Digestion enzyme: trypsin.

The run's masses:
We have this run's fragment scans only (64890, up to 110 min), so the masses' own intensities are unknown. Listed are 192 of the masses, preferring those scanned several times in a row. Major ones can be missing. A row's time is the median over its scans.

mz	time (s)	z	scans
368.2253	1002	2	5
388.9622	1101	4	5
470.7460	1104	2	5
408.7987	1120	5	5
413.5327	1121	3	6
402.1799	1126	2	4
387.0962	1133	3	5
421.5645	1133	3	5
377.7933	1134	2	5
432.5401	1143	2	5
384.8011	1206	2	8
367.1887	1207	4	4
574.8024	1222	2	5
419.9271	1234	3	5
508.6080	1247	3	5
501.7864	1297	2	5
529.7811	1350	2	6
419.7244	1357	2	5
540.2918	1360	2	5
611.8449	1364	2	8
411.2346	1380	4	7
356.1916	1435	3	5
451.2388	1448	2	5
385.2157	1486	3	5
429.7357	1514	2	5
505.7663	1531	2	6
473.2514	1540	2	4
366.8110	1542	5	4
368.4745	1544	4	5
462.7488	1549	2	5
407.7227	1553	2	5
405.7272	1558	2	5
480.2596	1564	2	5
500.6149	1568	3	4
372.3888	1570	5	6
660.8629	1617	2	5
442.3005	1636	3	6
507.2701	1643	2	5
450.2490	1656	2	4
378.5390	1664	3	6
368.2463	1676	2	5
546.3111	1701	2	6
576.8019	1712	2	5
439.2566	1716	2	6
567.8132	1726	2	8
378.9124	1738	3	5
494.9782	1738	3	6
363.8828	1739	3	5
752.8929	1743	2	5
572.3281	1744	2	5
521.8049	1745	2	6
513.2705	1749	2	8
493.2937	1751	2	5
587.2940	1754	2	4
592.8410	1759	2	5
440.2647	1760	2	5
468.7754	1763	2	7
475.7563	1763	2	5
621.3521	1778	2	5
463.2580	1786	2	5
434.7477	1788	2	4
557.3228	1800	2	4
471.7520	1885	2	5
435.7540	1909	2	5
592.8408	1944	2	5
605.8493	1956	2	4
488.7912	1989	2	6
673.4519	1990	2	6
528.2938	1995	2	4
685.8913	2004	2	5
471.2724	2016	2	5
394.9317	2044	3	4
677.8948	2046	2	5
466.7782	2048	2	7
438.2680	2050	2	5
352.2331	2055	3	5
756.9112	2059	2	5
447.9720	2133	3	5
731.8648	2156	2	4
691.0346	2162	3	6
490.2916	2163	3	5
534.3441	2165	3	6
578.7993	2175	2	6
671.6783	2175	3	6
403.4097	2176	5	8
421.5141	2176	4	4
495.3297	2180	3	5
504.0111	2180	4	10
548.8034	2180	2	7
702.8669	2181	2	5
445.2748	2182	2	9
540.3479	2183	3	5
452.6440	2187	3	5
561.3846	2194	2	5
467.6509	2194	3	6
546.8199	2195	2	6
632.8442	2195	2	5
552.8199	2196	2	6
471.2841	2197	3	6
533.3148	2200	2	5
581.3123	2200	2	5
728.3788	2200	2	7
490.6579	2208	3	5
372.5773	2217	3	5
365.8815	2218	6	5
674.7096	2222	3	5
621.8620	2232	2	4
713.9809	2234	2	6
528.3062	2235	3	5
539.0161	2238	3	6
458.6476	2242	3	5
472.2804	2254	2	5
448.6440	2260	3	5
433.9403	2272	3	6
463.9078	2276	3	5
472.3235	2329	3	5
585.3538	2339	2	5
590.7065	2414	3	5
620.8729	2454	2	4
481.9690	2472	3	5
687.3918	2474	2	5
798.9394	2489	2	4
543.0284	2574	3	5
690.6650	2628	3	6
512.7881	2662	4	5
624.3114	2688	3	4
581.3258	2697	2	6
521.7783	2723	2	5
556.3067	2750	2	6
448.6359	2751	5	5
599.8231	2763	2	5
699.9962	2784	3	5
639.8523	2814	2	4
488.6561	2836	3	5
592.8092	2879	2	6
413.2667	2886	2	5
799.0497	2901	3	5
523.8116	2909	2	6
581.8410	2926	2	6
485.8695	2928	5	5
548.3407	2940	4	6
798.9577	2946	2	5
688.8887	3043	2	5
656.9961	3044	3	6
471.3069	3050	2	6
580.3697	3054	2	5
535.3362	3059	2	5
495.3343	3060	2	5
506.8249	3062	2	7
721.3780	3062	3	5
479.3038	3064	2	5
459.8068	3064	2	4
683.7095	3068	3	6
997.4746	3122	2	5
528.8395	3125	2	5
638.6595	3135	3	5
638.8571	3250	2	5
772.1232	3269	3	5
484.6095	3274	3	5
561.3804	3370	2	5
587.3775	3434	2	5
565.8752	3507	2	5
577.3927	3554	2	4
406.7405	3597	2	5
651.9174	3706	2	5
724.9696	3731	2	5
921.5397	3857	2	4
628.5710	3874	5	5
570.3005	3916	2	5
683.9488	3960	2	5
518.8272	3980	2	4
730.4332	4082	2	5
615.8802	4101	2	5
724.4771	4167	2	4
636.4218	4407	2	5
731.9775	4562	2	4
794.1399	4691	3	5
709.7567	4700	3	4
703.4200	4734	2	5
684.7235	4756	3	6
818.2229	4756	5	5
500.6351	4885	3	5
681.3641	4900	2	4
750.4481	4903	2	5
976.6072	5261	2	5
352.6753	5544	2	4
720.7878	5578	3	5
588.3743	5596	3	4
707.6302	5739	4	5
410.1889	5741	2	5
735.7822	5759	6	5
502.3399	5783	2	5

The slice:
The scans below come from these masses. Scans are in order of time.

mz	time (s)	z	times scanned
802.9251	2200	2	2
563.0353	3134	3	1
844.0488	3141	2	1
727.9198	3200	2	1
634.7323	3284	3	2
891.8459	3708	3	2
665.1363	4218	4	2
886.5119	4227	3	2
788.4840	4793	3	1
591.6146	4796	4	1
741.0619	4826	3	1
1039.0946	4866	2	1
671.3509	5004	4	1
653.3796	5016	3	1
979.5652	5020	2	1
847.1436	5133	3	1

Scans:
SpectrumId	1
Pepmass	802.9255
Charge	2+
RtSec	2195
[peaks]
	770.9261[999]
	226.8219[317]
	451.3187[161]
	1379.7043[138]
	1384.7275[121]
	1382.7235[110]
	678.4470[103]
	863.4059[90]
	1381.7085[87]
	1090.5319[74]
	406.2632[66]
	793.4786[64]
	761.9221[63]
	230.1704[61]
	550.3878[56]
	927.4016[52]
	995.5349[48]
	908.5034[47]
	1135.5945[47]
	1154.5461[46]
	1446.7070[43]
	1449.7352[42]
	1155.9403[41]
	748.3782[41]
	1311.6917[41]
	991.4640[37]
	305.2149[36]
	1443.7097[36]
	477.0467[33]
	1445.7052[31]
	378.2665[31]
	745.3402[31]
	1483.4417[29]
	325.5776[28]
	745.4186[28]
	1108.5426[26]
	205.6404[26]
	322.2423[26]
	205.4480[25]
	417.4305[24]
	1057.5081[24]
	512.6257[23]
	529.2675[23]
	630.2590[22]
Sequence: (+304.21)-TGM(+15.99)SDDQVK(+304.21) [secure]
Fragment annotation: 305.2149 cleaved tag; 378.2665 a1; 406.2632 b1; 451.3187 y1; 550.3878 y2; 678.4470 y3; 748.3782 b5-CH4SO; 770.9261 p-CH4SO++; 793.4786 y4; 863.4059 b6-CH4SO; 908.5034 y5; 927.4016 b6; 991.4640 b7-CH4SO; 995.5349 y6; 1090.5319 b8-CH4SO; 1135.5945 y8-CH4SO; 1154.5461 b8

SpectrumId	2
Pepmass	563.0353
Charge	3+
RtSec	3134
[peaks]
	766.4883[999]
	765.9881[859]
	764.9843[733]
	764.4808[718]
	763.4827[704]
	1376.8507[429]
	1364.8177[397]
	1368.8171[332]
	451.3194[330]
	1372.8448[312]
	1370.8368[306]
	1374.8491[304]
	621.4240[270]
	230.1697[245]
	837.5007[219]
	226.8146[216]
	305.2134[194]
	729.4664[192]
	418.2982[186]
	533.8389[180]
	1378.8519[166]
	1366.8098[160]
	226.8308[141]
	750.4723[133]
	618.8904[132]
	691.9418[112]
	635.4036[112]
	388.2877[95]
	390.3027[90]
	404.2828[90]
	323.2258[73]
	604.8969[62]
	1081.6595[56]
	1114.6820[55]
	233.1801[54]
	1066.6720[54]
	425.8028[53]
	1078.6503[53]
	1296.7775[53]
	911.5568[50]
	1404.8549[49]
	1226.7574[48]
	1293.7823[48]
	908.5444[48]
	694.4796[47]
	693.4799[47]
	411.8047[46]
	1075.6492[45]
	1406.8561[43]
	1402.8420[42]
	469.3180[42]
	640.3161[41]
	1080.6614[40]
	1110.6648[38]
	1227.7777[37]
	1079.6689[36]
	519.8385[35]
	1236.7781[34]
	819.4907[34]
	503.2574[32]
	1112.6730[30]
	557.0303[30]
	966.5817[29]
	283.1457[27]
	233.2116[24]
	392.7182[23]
Sequence: (+304.21)-LK(+304.21)SEGIK(+304.21) [probable]
Fragment annotation: 305.2134 cleaved tag; 390.3027 a1; 418.2982 b1; 425.8028 b2++; 451.3194 y1; 469.3180 b3++; 533.8389 b4++; 557.0303 p-H2O+++; 618.8904 b6++; 621.4240 y3; 635.4036 y6++; 750.4723 y4; 819.4907 y5-H2O; 837.5007 y5; 1066.6720 b4; 1236.7781 b6

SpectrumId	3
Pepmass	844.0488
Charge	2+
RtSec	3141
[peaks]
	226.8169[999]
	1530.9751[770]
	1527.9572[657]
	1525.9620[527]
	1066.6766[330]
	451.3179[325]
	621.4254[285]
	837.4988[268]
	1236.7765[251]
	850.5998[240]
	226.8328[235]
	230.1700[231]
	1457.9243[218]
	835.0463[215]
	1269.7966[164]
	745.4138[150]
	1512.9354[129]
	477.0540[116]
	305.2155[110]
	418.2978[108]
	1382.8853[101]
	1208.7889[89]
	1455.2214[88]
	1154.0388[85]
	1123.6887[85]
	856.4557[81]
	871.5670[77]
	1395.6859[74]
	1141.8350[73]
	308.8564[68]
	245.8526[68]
Same neutral mass as scan 2, at another charge and at about the same time. The peaks in common include that scan's b1, b4, b6, y1, y3 and y5.
Sequence: (+304.21)-LK(+304.21)SEGIK(+304.21) [probable]
Fragment annotation: 305.2155 cleaved tag; 418.2978 b1; 451.3179 y1; 621.4254 y3; 835.0463 p-H2O++; 837.4988 y5; 850.5998 b2; 1066.6766 b4; 1123.6887 b5; 1208.7889 a6; 1236.7765 b6; 1269.7966 y6

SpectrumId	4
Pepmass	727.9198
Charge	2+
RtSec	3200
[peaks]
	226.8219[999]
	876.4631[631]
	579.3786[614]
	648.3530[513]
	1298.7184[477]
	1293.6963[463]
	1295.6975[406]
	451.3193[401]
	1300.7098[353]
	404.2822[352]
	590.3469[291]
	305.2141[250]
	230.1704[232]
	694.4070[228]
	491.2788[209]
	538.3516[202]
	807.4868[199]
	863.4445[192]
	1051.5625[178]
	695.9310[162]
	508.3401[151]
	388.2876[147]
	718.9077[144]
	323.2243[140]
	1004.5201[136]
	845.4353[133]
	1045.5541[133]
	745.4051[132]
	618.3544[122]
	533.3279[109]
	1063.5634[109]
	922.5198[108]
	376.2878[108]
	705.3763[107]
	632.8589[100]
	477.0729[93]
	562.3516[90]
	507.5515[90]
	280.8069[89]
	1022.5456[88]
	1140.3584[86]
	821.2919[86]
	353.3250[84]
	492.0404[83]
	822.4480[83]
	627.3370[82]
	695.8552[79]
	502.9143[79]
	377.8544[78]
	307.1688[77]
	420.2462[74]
Sequence: (+304.21)-VEDLDQK(+304.21) [secure]
Fragment annotation: 305.2141 cleaved tag; 376.2878 a1; 404.2822 b1; 451.3193 y1; 533.3279 b2; 562.3516 y2-NH3; 579.3786 y2; 648.3530 b3; 694.4070 y3; 718.9077 p-H2O++; 807.4868 y4; 876.4631 b5; 922.5198 y5; 1004.5201 b6; 1051.5625 y6

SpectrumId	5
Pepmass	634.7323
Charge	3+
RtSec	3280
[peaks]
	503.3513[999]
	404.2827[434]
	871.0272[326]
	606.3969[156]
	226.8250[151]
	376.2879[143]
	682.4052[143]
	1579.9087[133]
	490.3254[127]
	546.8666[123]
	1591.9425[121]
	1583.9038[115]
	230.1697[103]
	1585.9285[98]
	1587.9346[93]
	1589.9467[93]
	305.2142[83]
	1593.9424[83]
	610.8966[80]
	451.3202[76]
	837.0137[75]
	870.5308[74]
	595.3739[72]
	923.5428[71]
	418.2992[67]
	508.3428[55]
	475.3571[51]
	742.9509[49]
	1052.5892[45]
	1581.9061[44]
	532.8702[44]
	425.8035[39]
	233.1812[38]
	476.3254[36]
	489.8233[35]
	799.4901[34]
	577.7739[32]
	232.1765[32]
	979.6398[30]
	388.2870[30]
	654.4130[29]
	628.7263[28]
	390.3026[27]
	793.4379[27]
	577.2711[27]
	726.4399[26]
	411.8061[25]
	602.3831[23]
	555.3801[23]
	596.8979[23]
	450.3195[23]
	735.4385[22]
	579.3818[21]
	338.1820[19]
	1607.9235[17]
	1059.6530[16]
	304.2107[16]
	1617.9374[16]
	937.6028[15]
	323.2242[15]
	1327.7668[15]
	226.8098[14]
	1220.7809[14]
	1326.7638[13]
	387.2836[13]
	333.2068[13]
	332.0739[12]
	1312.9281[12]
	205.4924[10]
Sequence: (+304.21)-LK(+304.21)ELQSSGK(+304.21) [secure]
Fragment annotation: 305.2142 cleaved tag; 390.3026 a1; 418.2992 b1; 425.8035 b2++; 451.3202 y1; 490.3254 b3++; 508.3428 y2; 546.8666 b4++; 595.3739 y3; 602.3831 b5-NH3++; 610.8966 b5++; 628.7263 p-H2O+++; 654.4130 b6++; 682.4052 y4; 726.4399 b8++; 742.9509 y8++; 793.4379 y5-NH3; 923.5428 y6; 979.6398 b3; 1052.5892 y7; 1220.7809 b5

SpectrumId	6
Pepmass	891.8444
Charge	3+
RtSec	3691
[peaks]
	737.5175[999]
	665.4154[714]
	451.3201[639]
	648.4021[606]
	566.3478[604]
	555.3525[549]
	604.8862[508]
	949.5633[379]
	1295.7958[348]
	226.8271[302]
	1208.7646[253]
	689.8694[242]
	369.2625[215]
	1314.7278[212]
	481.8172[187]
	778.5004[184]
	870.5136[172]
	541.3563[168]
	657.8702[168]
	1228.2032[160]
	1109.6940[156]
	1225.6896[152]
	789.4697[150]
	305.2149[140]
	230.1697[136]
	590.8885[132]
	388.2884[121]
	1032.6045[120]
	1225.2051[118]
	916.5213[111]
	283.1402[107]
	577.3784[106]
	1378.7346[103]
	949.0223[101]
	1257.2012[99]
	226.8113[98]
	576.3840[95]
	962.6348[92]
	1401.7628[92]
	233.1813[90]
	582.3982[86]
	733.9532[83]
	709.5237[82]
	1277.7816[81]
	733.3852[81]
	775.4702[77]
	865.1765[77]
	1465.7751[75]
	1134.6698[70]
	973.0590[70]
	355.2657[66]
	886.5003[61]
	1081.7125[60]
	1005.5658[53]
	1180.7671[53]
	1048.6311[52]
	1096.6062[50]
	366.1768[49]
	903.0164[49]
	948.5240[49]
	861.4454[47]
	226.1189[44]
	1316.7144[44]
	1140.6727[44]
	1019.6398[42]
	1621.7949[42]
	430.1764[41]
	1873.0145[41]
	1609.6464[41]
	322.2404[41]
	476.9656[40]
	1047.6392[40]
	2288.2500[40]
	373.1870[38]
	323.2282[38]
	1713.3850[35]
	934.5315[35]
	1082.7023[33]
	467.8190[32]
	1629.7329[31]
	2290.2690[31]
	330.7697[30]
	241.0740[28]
Sequence: (+304.21)-K(+304.21)PQFVSPGQM(+15.99)GNIVDK(+304.21) [secure]
Fragment annotation: 226.1189 int(PQ); 283.1402 int(PGQ); 305.2149 cleaved tag; 369.2625 b1++; 373.1870 int(PQF); 430.1764 int(PGQM(+15.99)); 451.3201 y1; 481.8172 b3++; 555.3525 b4++; 566.3478 y2; 604.8862 b5++; 648.4021 b6++; 657.8702 y10-CH4SO++; 665.4154 y3; 689.8694 y10++; 709.5237 a1; 733.3852 y11++; 737.5175 b1; 778.5004 y4; 789.4697 b9++; 870.5136 p-CH4SO+++; 948.5240 b12++; 949.0223 b12++ M+1; 949.5633 y6; 962.6348 b3; 1032.6045 y7-CH4SO; 1096.6062 y7; 1109.6940 b4; 1180.7671 a5; 1208.7646 b5; 1277.7816 b6-H2O; 1295.7958 b6; 1314.7278 y10-CH4SO; 1378.7346 y10; 1401.7628 y11-CH4SO; 1465.7751 y11; 1873.0145 y15-CH4SO

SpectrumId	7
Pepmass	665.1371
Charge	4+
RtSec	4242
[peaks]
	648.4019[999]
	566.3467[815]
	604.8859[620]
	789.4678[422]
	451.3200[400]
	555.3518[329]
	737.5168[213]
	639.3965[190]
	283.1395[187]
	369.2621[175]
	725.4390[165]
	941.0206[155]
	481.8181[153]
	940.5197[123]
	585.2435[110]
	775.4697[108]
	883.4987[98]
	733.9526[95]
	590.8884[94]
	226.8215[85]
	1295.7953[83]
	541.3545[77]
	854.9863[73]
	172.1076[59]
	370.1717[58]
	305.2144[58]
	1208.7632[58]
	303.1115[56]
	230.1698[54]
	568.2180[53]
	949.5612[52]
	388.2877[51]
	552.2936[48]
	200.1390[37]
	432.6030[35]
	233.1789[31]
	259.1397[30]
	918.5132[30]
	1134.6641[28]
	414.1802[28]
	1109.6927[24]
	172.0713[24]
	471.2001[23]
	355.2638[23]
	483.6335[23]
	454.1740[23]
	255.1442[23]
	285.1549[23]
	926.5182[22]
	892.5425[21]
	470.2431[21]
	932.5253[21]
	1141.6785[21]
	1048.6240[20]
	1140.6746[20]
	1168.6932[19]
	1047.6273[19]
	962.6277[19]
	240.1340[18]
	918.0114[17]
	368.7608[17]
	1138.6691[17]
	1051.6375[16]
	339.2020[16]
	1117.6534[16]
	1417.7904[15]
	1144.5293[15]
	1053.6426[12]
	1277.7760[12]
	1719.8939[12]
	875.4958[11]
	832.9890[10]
Relative to scan 6, this peptide measures about 15.99 Da lighter. Recurring here: that scan's b5, b5++, b6, b6++, b9++, y1, y2 and y6. Shifted by that mass, divided by the ion's charge: scan 6's b12++ to 940.5197.
Sequence: (+304.21)-K(+304.21)PQFVSPGQMGNIVDK(+304.21) [secure]
Fragment annotation: 172.0713 int(GN); 283.1395 int(PGQ); 285.1549 int(GNI); 303.1115 int(MGN); 305.2144 cleaved tag; 369.2621 b1++; 370.1717 int(SPGQ); 414.1802 int(PGQM); 451.3200 y1; 471.2001 int(PGQMG); 481.8181 b3++; 555.3518 b4++; 566.3467 y2; 585.2435 int(PGQMGN); 604.8859 b5++; 639.3965 b6-H2O++; 648.4019 b6++; 725.4390 b8++; 737.5168 b1; 789.4678 b9++; 854.9863 b10++; 883.4987 b11++; 892.5425 y5; 940.5197 b12++; 941.0206 b12++ M+1; 949.5612 y6; 962.6277 b3; 1109.6927 b4; 1208.7632 b5; 1277.7760 b6-H2O; 1295.7953 b6

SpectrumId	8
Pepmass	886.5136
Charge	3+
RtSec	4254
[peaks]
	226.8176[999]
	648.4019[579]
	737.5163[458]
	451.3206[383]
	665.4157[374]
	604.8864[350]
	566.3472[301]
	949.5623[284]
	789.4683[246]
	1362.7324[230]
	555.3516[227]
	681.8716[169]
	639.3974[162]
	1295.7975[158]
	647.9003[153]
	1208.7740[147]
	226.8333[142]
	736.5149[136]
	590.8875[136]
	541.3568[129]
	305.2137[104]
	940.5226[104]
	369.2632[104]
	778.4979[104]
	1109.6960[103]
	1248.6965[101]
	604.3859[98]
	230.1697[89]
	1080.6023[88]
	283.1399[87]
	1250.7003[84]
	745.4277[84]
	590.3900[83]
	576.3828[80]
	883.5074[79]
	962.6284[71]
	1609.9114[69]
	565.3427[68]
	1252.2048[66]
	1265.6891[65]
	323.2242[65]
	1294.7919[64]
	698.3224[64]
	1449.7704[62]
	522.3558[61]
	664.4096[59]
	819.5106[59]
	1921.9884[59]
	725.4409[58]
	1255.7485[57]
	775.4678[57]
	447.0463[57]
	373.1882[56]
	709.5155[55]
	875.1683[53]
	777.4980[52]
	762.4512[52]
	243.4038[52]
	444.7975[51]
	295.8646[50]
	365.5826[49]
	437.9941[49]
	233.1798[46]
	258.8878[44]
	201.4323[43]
The same neutral mass as scan 7, at another charge and at about the same time. The peaks in common include that scan's b6++, b8++, b9++, b11++, b12++, y1, y2 and y6.
Sequence: (+304.21)-K(+304.21)PQFVSPGQMGNIVDK(+304.21) [secure]
Fragment annotation: 283.1399 int(PGQ); 305.2137 cleaved tag; 369.2632 b1++; 373.1882 int(PQF); 451.3206 y1; 555.3516 b4++; 566.3472 y2; 604.8864 b5++; 639.3974 b6-H2O++; 648.4019 b6++; 665.4157 y3; 681.8716 y10++; 709.5155 a1; 725.4409 b8++; 737.5163 b1; 778.4979 y4; 789.4683 b9++; 883.5074 b11++; 940.5226 b12++; 949.5623 y6; 962.6284 b3; 1080.6023 y7; 1109.6960 b4; 1208.7740 b5; 1265.6891 y9; 1295.7975 b6; 1362.7324 y10; 1449.7704 y11

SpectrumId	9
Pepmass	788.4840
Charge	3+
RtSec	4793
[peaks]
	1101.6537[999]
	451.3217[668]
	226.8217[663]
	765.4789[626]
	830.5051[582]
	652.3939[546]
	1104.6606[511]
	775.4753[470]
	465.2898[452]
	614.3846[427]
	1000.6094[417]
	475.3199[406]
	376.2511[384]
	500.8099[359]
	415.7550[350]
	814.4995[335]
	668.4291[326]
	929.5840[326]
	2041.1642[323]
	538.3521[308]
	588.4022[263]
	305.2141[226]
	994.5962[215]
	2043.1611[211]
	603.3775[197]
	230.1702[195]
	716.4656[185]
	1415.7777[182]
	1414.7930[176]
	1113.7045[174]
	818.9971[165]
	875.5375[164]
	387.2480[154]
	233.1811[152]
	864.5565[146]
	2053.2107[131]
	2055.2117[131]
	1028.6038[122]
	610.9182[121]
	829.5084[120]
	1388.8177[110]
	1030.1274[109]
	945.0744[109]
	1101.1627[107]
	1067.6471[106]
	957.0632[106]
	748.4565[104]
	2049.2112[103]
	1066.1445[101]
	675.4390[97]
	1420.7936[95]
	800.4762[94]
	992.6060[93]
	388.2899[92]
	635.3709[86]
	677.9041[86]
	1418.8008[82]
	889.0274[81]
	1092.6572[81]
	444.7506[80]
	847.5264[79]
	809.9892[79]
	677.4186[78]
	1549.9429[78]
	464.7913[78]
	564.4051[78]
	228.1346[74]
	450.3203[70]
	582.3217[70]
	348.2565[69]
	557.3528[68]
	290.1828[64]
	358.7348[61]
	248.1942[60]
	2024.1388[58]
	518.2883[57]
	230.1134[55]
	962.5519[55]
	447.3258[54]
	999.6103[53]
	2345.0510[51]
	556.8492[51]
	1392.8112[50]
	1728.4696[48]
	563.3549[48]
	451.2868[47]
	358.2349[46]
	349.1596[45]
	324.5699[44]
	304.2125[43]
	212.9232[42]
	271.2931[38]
Sequence: (+304.21)-AVISLK(+304.21)DVDSIYK(+304.21) [secure]
Fragment annotation: 305.2141 cleaved tag; 348.2565 a1; 376.2511 b1; 447.3258 a2; 451.3217 y1; 475.3199 b2; 588.4022 b3; 610.9182 b6++; 614.3846 y2; 668.4291 b7++; 675.4390 b4; 748.4565 int(SLK(+304.21)D); 775.4753 b9++; 809.9892 b10-H2O++; 814.4995 y4; 818.9971 b10++; 875.5375 b11++; 945.0744 y11++; 957.0632 b12++; 994.5962 y12++; 1028.6038 y6; 1549.9429 b9

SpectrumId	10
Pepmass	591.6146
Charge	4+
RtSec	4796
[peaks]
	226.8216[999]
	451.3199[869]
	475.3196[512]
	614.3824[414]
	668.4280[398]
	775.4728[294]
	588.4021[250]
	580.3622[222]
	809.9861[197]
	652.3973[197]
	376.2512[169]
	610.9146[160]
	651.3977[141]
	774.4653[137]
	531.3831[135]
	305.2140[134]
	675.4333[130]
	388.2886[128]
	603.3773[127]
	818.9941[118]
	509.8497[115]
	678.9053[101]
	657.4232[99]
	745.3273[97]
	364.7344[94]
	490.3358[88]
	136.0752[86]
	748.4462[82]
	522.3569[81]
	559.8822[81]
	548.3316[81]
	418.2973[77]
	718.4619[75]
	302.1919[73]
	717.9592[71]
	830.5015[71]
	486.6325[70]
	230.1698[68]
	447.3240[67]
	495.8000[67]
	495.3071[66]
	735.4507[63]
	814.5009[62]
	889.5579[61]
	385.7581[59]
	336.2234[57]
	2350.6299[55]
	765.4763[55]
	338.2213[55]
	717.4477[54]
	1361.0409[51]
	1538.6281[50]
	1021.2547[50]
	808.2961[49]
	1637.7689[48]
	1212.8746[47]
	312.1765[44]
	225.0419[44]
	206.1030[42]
Same neutral mass as scan 9, in a different charge state and at about the same time. Recurring here: that scan's b4, b6++, b7++, b9++, b10++, y1, y2 and y4.
Sequence: (+304.21)-AVISLK(+304.21)DVDSIYK(+304.21) [secure]
Fragment annotation: 136.0752 Imm-Y; 305.2140 cleaved tag; 376.2512 b1; 447.3240 a2; 451.3199 y1; 475.3196 b2; 548.3316 int(K(+304.21)D); 588.4021 b3; 610.9146 b6++; 614.3824 y2; 657.4232 b4-H2O; 668.4280 b7++; 675.4333 b4; 717.9592 b8++; 718.4619 b8++ M+1; 775.4728 b9++; 809.9861 b10-H2O++; 814.5009 y4; 818.9941 b10++

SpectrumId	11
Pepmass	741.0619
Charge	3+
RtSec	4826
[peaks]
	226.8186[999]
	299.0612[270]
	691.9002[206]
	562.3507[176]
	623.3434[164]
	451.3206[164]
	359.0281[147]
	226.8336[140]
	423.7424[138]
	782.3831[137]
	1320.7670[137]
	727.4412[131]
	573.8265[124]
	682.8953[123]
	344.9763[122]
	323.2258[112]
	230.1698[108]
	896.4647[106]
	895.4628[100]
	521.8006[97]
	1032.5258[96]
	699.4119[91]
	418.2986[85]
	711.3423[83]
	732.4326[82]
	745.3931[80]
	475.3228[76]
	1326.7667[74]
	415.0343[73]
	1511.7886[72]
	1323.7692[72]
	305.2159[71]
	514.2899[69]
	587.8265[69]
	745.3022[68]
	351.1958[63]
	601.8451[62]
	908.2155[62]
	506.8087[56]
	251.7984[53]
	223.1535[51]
Sequence: (+304.21)-GISHFITEHIAPFYER [secure]
Fragment annotation: 305.2159 cleaved tag; 423.7424 b5++; 475.3228 b2; 521.8006 b7-H2O++; 562.3507 b3; 699.4119 b4; 711.3423 y5; 782.3831 y6; 895.4628 y7; 896.4647 y7 M+1; 1032.5258 y8

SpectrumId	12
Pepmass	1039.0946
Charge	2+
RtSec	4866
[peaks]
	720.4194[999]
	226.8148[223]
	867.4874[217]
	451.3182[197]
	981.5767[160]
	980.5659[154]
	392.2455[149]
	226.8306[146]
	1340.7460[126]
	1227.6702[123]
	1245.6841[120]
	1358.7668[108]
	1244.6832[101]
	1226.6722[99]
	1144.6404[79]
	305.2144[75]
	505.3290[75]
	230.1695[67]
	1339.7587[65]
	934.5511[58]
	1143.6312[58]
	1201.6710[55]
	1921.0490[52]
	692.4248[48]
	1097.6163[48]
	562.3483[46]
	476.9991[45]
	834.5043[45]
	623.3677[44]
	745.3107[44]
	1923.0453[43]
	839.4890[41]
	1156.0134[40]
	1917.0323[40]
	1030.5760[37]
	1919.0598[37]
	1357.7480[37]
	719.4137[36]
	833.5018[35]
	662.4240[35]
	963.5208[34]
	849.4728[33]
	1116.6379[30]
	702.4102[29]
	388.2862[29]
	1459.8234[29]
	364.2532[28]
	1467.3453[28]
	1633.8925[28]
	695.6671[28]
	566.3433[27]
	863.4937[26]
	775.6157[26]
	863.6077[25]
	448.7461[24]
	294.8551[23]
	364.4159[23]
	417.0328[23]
Sequence: (+304.21)-SIGGTFIYTIPGDK(+304.21) [uncertain]; or (+304.21)-SIGGTFIYTLPGDK(+304.21) [uncertain]
Leucine and isoleucine cannot be told apart here.
Fragment annotation, assuming the first: 305.2144 cleaved tag; 364.2532 a1; 392.2455 b1; 451.3182 y1; 505.3290 b2; 562.3483 b3; 566.3433 y2; 623.3677 y3; 692.4248 a5; 702.4102 b5-H2O; 720.4194 b5; 833.5018 y5; 839.4890 a6; 849.4728 b6-H2O; 867.4874 b6; 934.5511 y6; 980.5659 b7; 981.5767 b7 M+1; 1030.5760 p-NH3++; 1097.6163 y7; 1143.6312 b8; 1144.6404 b8 M+1; 1226.6722 b9-H2O; 1227.6702 b9-H2O M+1; 1244.6832 b9; 1245.6841 b9 M+1; 1339.7587 b10-H2O; 1340.7460 y9-NH3; 1357.7480 b10

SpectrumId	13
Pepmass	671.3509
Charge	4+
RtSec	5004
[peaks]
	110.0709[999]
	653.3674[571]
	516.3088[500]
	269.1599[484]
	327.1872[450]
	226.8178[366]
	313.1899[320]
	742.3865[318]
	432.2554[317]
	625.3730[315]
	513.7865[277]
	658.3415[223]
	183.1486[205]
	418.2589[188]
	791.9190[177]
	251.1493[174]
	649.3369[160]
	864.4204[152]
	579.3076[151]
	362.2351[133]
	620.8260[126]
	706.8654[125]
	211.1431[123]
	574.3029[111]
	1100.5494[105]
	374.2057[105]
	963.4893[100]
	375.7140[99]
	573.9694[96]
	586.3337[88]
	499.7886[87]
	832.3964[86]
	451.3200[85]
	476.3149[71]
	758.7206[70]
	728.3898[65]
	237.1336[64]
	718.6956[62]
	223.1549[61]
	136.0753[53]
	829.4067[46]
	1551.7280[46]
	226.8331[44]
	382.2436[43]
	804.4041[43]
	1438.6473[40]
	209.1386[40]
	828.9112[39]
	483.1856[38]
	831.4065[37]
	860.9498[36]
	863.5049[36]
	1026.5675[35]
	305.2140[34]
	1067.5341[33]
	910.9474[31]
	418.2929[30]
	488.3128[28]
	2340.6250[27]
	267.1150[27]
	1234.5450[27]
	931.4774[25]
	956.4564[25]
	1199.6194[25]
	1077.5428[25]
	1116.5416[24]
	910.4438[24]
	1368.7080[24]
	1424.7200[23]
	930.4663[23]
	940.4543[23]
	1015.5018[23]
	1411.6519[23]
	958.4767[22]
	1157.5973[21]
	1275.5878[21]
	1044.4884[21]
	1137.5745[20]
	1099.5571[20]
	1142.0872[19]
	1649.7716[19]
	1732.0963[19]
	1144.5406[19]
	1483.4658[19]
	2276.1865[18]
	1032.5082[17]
Sequence: (+304.21)-GPGHPLYMTGPAVHVYDGFIHL [secure]
Fragment annotation: 110.0709 Imm-H; 136.0753 Imm-Y; 183.1486 int(PL-CO); 209.1386 int(VH-CO); 211.1431 int(PL); 237.1336 int(VH); 251.1493 y2-H2O; 269.1599 y2; 305.2140 cleaved tag; 327.1872 b4++; 362.2351 b1; 374.2057 int(PLY); 375.7140 b5++; 382.2436 y3; 432.2554 b6++; 483.1856 int(YDGF); 488.3128 a3; 513.7865 b7++; 516.3088 b3; 573.9694 b14+++; 574.3029 b14+++ M+1; 579.3076 b8++; 586.3337 y5; 620.8260 b9-H2O++; 625.3730 a4; 649.3369 b10-H2O++; 653.3674 b4; 658.3415 b10++; 706.8654 b11++; 718.6956 b18+++; 742.3865 b12++; 791.9190 b13++; 828.9112 y15++; 829.4067 y15++ M+1; 863.5049 b6; 864.4204 y7; 910.4438 y16++; 910.9474 y16++ M+1; 963.4893 y8; 1015.5018 y18++; 1026.5675 b7; 1077.5428 b18++; 1100.5494 y9; 1157.5973 b8; 1199.6194 y10; 1424.7200 y13

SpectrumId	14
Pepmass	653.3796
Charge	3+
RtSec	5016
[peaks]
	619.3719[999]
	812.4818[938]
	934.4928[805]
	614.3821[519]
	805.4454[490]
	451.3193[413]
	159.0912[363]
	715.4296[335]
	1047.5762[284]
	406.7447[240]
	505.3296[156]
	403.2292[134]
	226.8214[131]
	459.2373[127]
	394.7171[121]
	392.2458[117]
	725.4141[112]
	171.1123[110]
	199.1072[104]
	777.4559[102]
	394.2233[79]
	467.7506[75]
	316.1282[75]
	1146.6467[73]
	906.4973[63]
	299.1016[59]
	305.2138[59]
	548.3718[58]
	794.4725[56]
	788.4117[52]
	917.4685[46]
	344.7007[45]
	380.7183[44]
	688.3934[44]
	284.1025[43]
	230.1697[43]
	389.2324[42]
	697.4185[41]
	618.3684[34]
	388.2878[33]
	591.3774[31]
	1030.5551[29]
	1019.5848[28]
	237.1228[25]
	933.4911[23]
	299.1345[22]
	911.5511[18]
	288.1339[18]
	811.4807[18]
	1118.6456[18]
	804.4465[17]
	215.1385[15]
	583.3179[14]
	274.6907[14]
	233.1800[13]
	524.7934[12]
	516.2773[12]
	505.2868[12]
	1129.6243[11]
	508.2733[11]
Sequence: (+304.21)-SLNWELVPTYK(+304.21) [secure]
Fragment annotation: 159.0912 Imm-W; 171.1123 int(PT-CO); 199.1072 int(PT); 288.1339 int(WE-CO); 305.2138 cleaved tag; 316.1282 int(WE); 392.2458 b1; 406.7447 y4++; 451.3193 y1; 505.3296 b2; 591.3774 a3; 614.3821 y2; 619.3719 b3; 697.4185 y3-H2O; 715.4296 y3; 777.4559 a4; 794.4725 y4-H2O; 805.4454 b4; 812.4818 y4; 906.4973 a5; 911.5511 y5; 917.4685 b5-NH3; 934.4928 b5; 1019.5848 a6; 1030.5551 b6-NH3; 1047.5762 b6; 1118.6456 a7; 1129.6243 b7-NH3; 1146.6467 b7

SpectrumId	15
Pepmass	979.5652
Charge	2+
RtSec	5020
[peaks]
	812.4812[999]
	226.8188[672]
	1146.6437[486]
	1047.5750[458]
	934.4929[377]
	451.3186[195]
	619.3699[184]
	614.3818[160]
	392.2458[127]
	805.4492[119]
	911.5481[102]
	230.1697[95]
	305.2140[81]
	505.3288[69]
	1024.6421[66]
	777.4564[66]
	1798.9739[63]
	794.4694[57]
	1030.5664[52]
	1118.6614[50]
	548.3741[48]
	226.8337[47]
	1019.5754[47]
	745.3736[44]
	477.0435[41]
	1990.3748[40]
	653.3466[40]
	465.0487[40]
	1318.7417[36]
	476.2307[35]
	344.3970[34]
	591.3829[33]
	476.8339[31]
Same neutral mass as scan 14, at another charge and at about the same time. Shared peaks include that scan's b4, b5, b6, b7, y1, y2, y4 and y5.
Sequence: (+304.21)-SLNWELVPTYK(+304.21) [secure]
Fragment annotation: 305.2140 cleaved tag; 392.2458 b1; 451.3186 y1; 505.3288 b2; 614.3818 y2; 619.3699 b3; 777.4564 a4; 794.4694 y4-H2O; 805.4492 b4; 812.4812 y4; 911.5481 y5; 934.4929 b5; 1019.5754 a6; 1024.6421 y6; 1047.5750 b6; 1146.6437 b7

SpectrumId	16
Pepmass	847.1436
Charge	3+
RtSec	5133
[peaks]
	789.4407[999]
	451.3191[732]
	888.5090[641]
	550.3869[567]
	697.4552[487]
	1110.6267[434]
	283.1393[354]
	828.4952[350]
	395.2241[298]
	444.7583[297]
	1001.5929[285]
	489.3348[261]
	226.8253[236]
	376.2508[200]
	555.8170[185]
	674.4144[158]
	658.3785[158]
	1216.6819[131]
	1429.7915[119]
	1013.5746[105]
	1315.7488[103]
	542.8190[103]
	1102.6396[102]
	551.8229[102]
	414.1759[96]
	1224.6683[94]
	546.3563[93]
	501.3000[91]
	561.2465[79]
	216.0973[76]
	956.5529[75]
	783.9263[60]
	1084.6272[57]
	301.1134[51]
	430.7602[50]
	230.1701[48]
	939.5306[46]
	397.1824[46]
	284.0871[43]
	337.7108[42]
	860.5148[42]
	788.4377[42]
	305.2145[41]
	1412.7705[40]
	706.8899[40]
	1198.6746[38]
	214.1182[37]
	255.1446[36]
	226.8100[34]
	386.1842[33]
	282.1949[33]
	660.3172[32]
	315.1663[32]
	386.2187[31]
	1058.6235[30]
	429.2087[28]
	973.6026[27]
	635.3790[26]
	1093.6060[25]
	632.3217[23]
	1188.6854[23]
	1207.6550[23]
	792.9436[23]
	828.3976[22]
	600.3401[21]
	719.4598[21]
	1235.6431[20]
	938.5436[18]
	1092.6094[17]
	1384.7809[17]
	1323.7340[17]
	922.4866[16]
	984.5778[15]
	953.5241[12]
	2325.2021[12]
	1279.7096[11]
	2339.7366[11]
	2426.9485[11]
Sequence: (+304.21)-ALGQDVLTNVNPGQMFVK(+304.21) [secure]
Fragment annotation: 214.1182 int(NV); 216.0973 int(TN); 283.1393 int(PGQ); 301.1134 int(GQD); 305.2145 cleaved tag; 315.1663 int(TNV); 376.2508 b1; 397.1824 int(NPGQ); 429.2087 int(TNVN); 451.3191 y1; 489.3348 b2; 546.3563 b3; 550.3869 y2; 555.8170 y7++; 561.2465 int(PGQMF); 660.3172 int(PGQMFV); 674.4144 b4; 697.4552 y3; 789.4407 b5; 828.4952 y4; 860.5148 a6; 888.5090 b6; 939.5306 y5-NH3; 956.5529 y5; 973.6026 a7; 1001.5929 b7; 1013.5746 y6; 1084.6272 b8-H2O; 1093.6060 y7-NH3; 1102.6396 b8; 1110.6267 y7; 1188.6854 a9; 1198.6746 b9-H2O; 1216.6819 b9; 1224.6683 y8; 1315.7488 b10; 1323.7340 y9; 1412.7705 b11-NH3; 1429.7915 b11

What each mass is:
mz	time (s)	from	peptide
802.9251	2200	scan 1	(+304.21)-TGM(+15.99)SDDQVK(+304.21)
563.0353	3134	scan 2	(+304.21)-LK(+304.21)SEGIK(+304.21)
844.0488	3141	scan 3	(+304.21)-LK(+304.21)SEGIK(+304.21)
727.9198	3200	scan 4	(+304.21)-VEDLDQK(+304.21)
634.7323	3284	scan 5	(+304.21)-LK(+304.21)ELQSSGK(+304.21)
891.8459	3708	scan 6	(+304.21)-K(+304.21)PQFVSPGQM(+15.99)GNIVDK(+304.21)
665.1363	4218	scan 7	(+304.21)-K(+304.21)PQFVSPGQMGNIVDK(+304.21)
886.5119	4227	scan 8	(+304.21)-K(+304.21)PQFVSPGQMGNIVDK(+304.21)
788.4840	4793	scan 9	(+304.21)-AVISLK(+304.21)DVDSIYK(+304.21)
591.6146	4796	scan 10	(+304.21)-AVISLK(+304.21)DVDSIYK(+304.21)
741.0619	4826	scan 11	(+304.21)-GISHFITEHIAPFYER
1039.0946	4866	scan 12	(+304.21)-SIGGTFIYTIPGDK(+304.21) (I or L uncertain)
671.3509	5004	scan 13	(+304.21)-GPGHPLYMTGPAVHVYDGFIHL
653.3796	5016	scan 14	(+304.21)-SLNWELVPTYK(+304.21)
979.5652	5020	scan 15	(+304.21)-SLNWELVPTYK(+304.21)
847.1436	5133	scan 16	(+304.21)-ALGQDVLTNVNPGQMFVK(+304.21)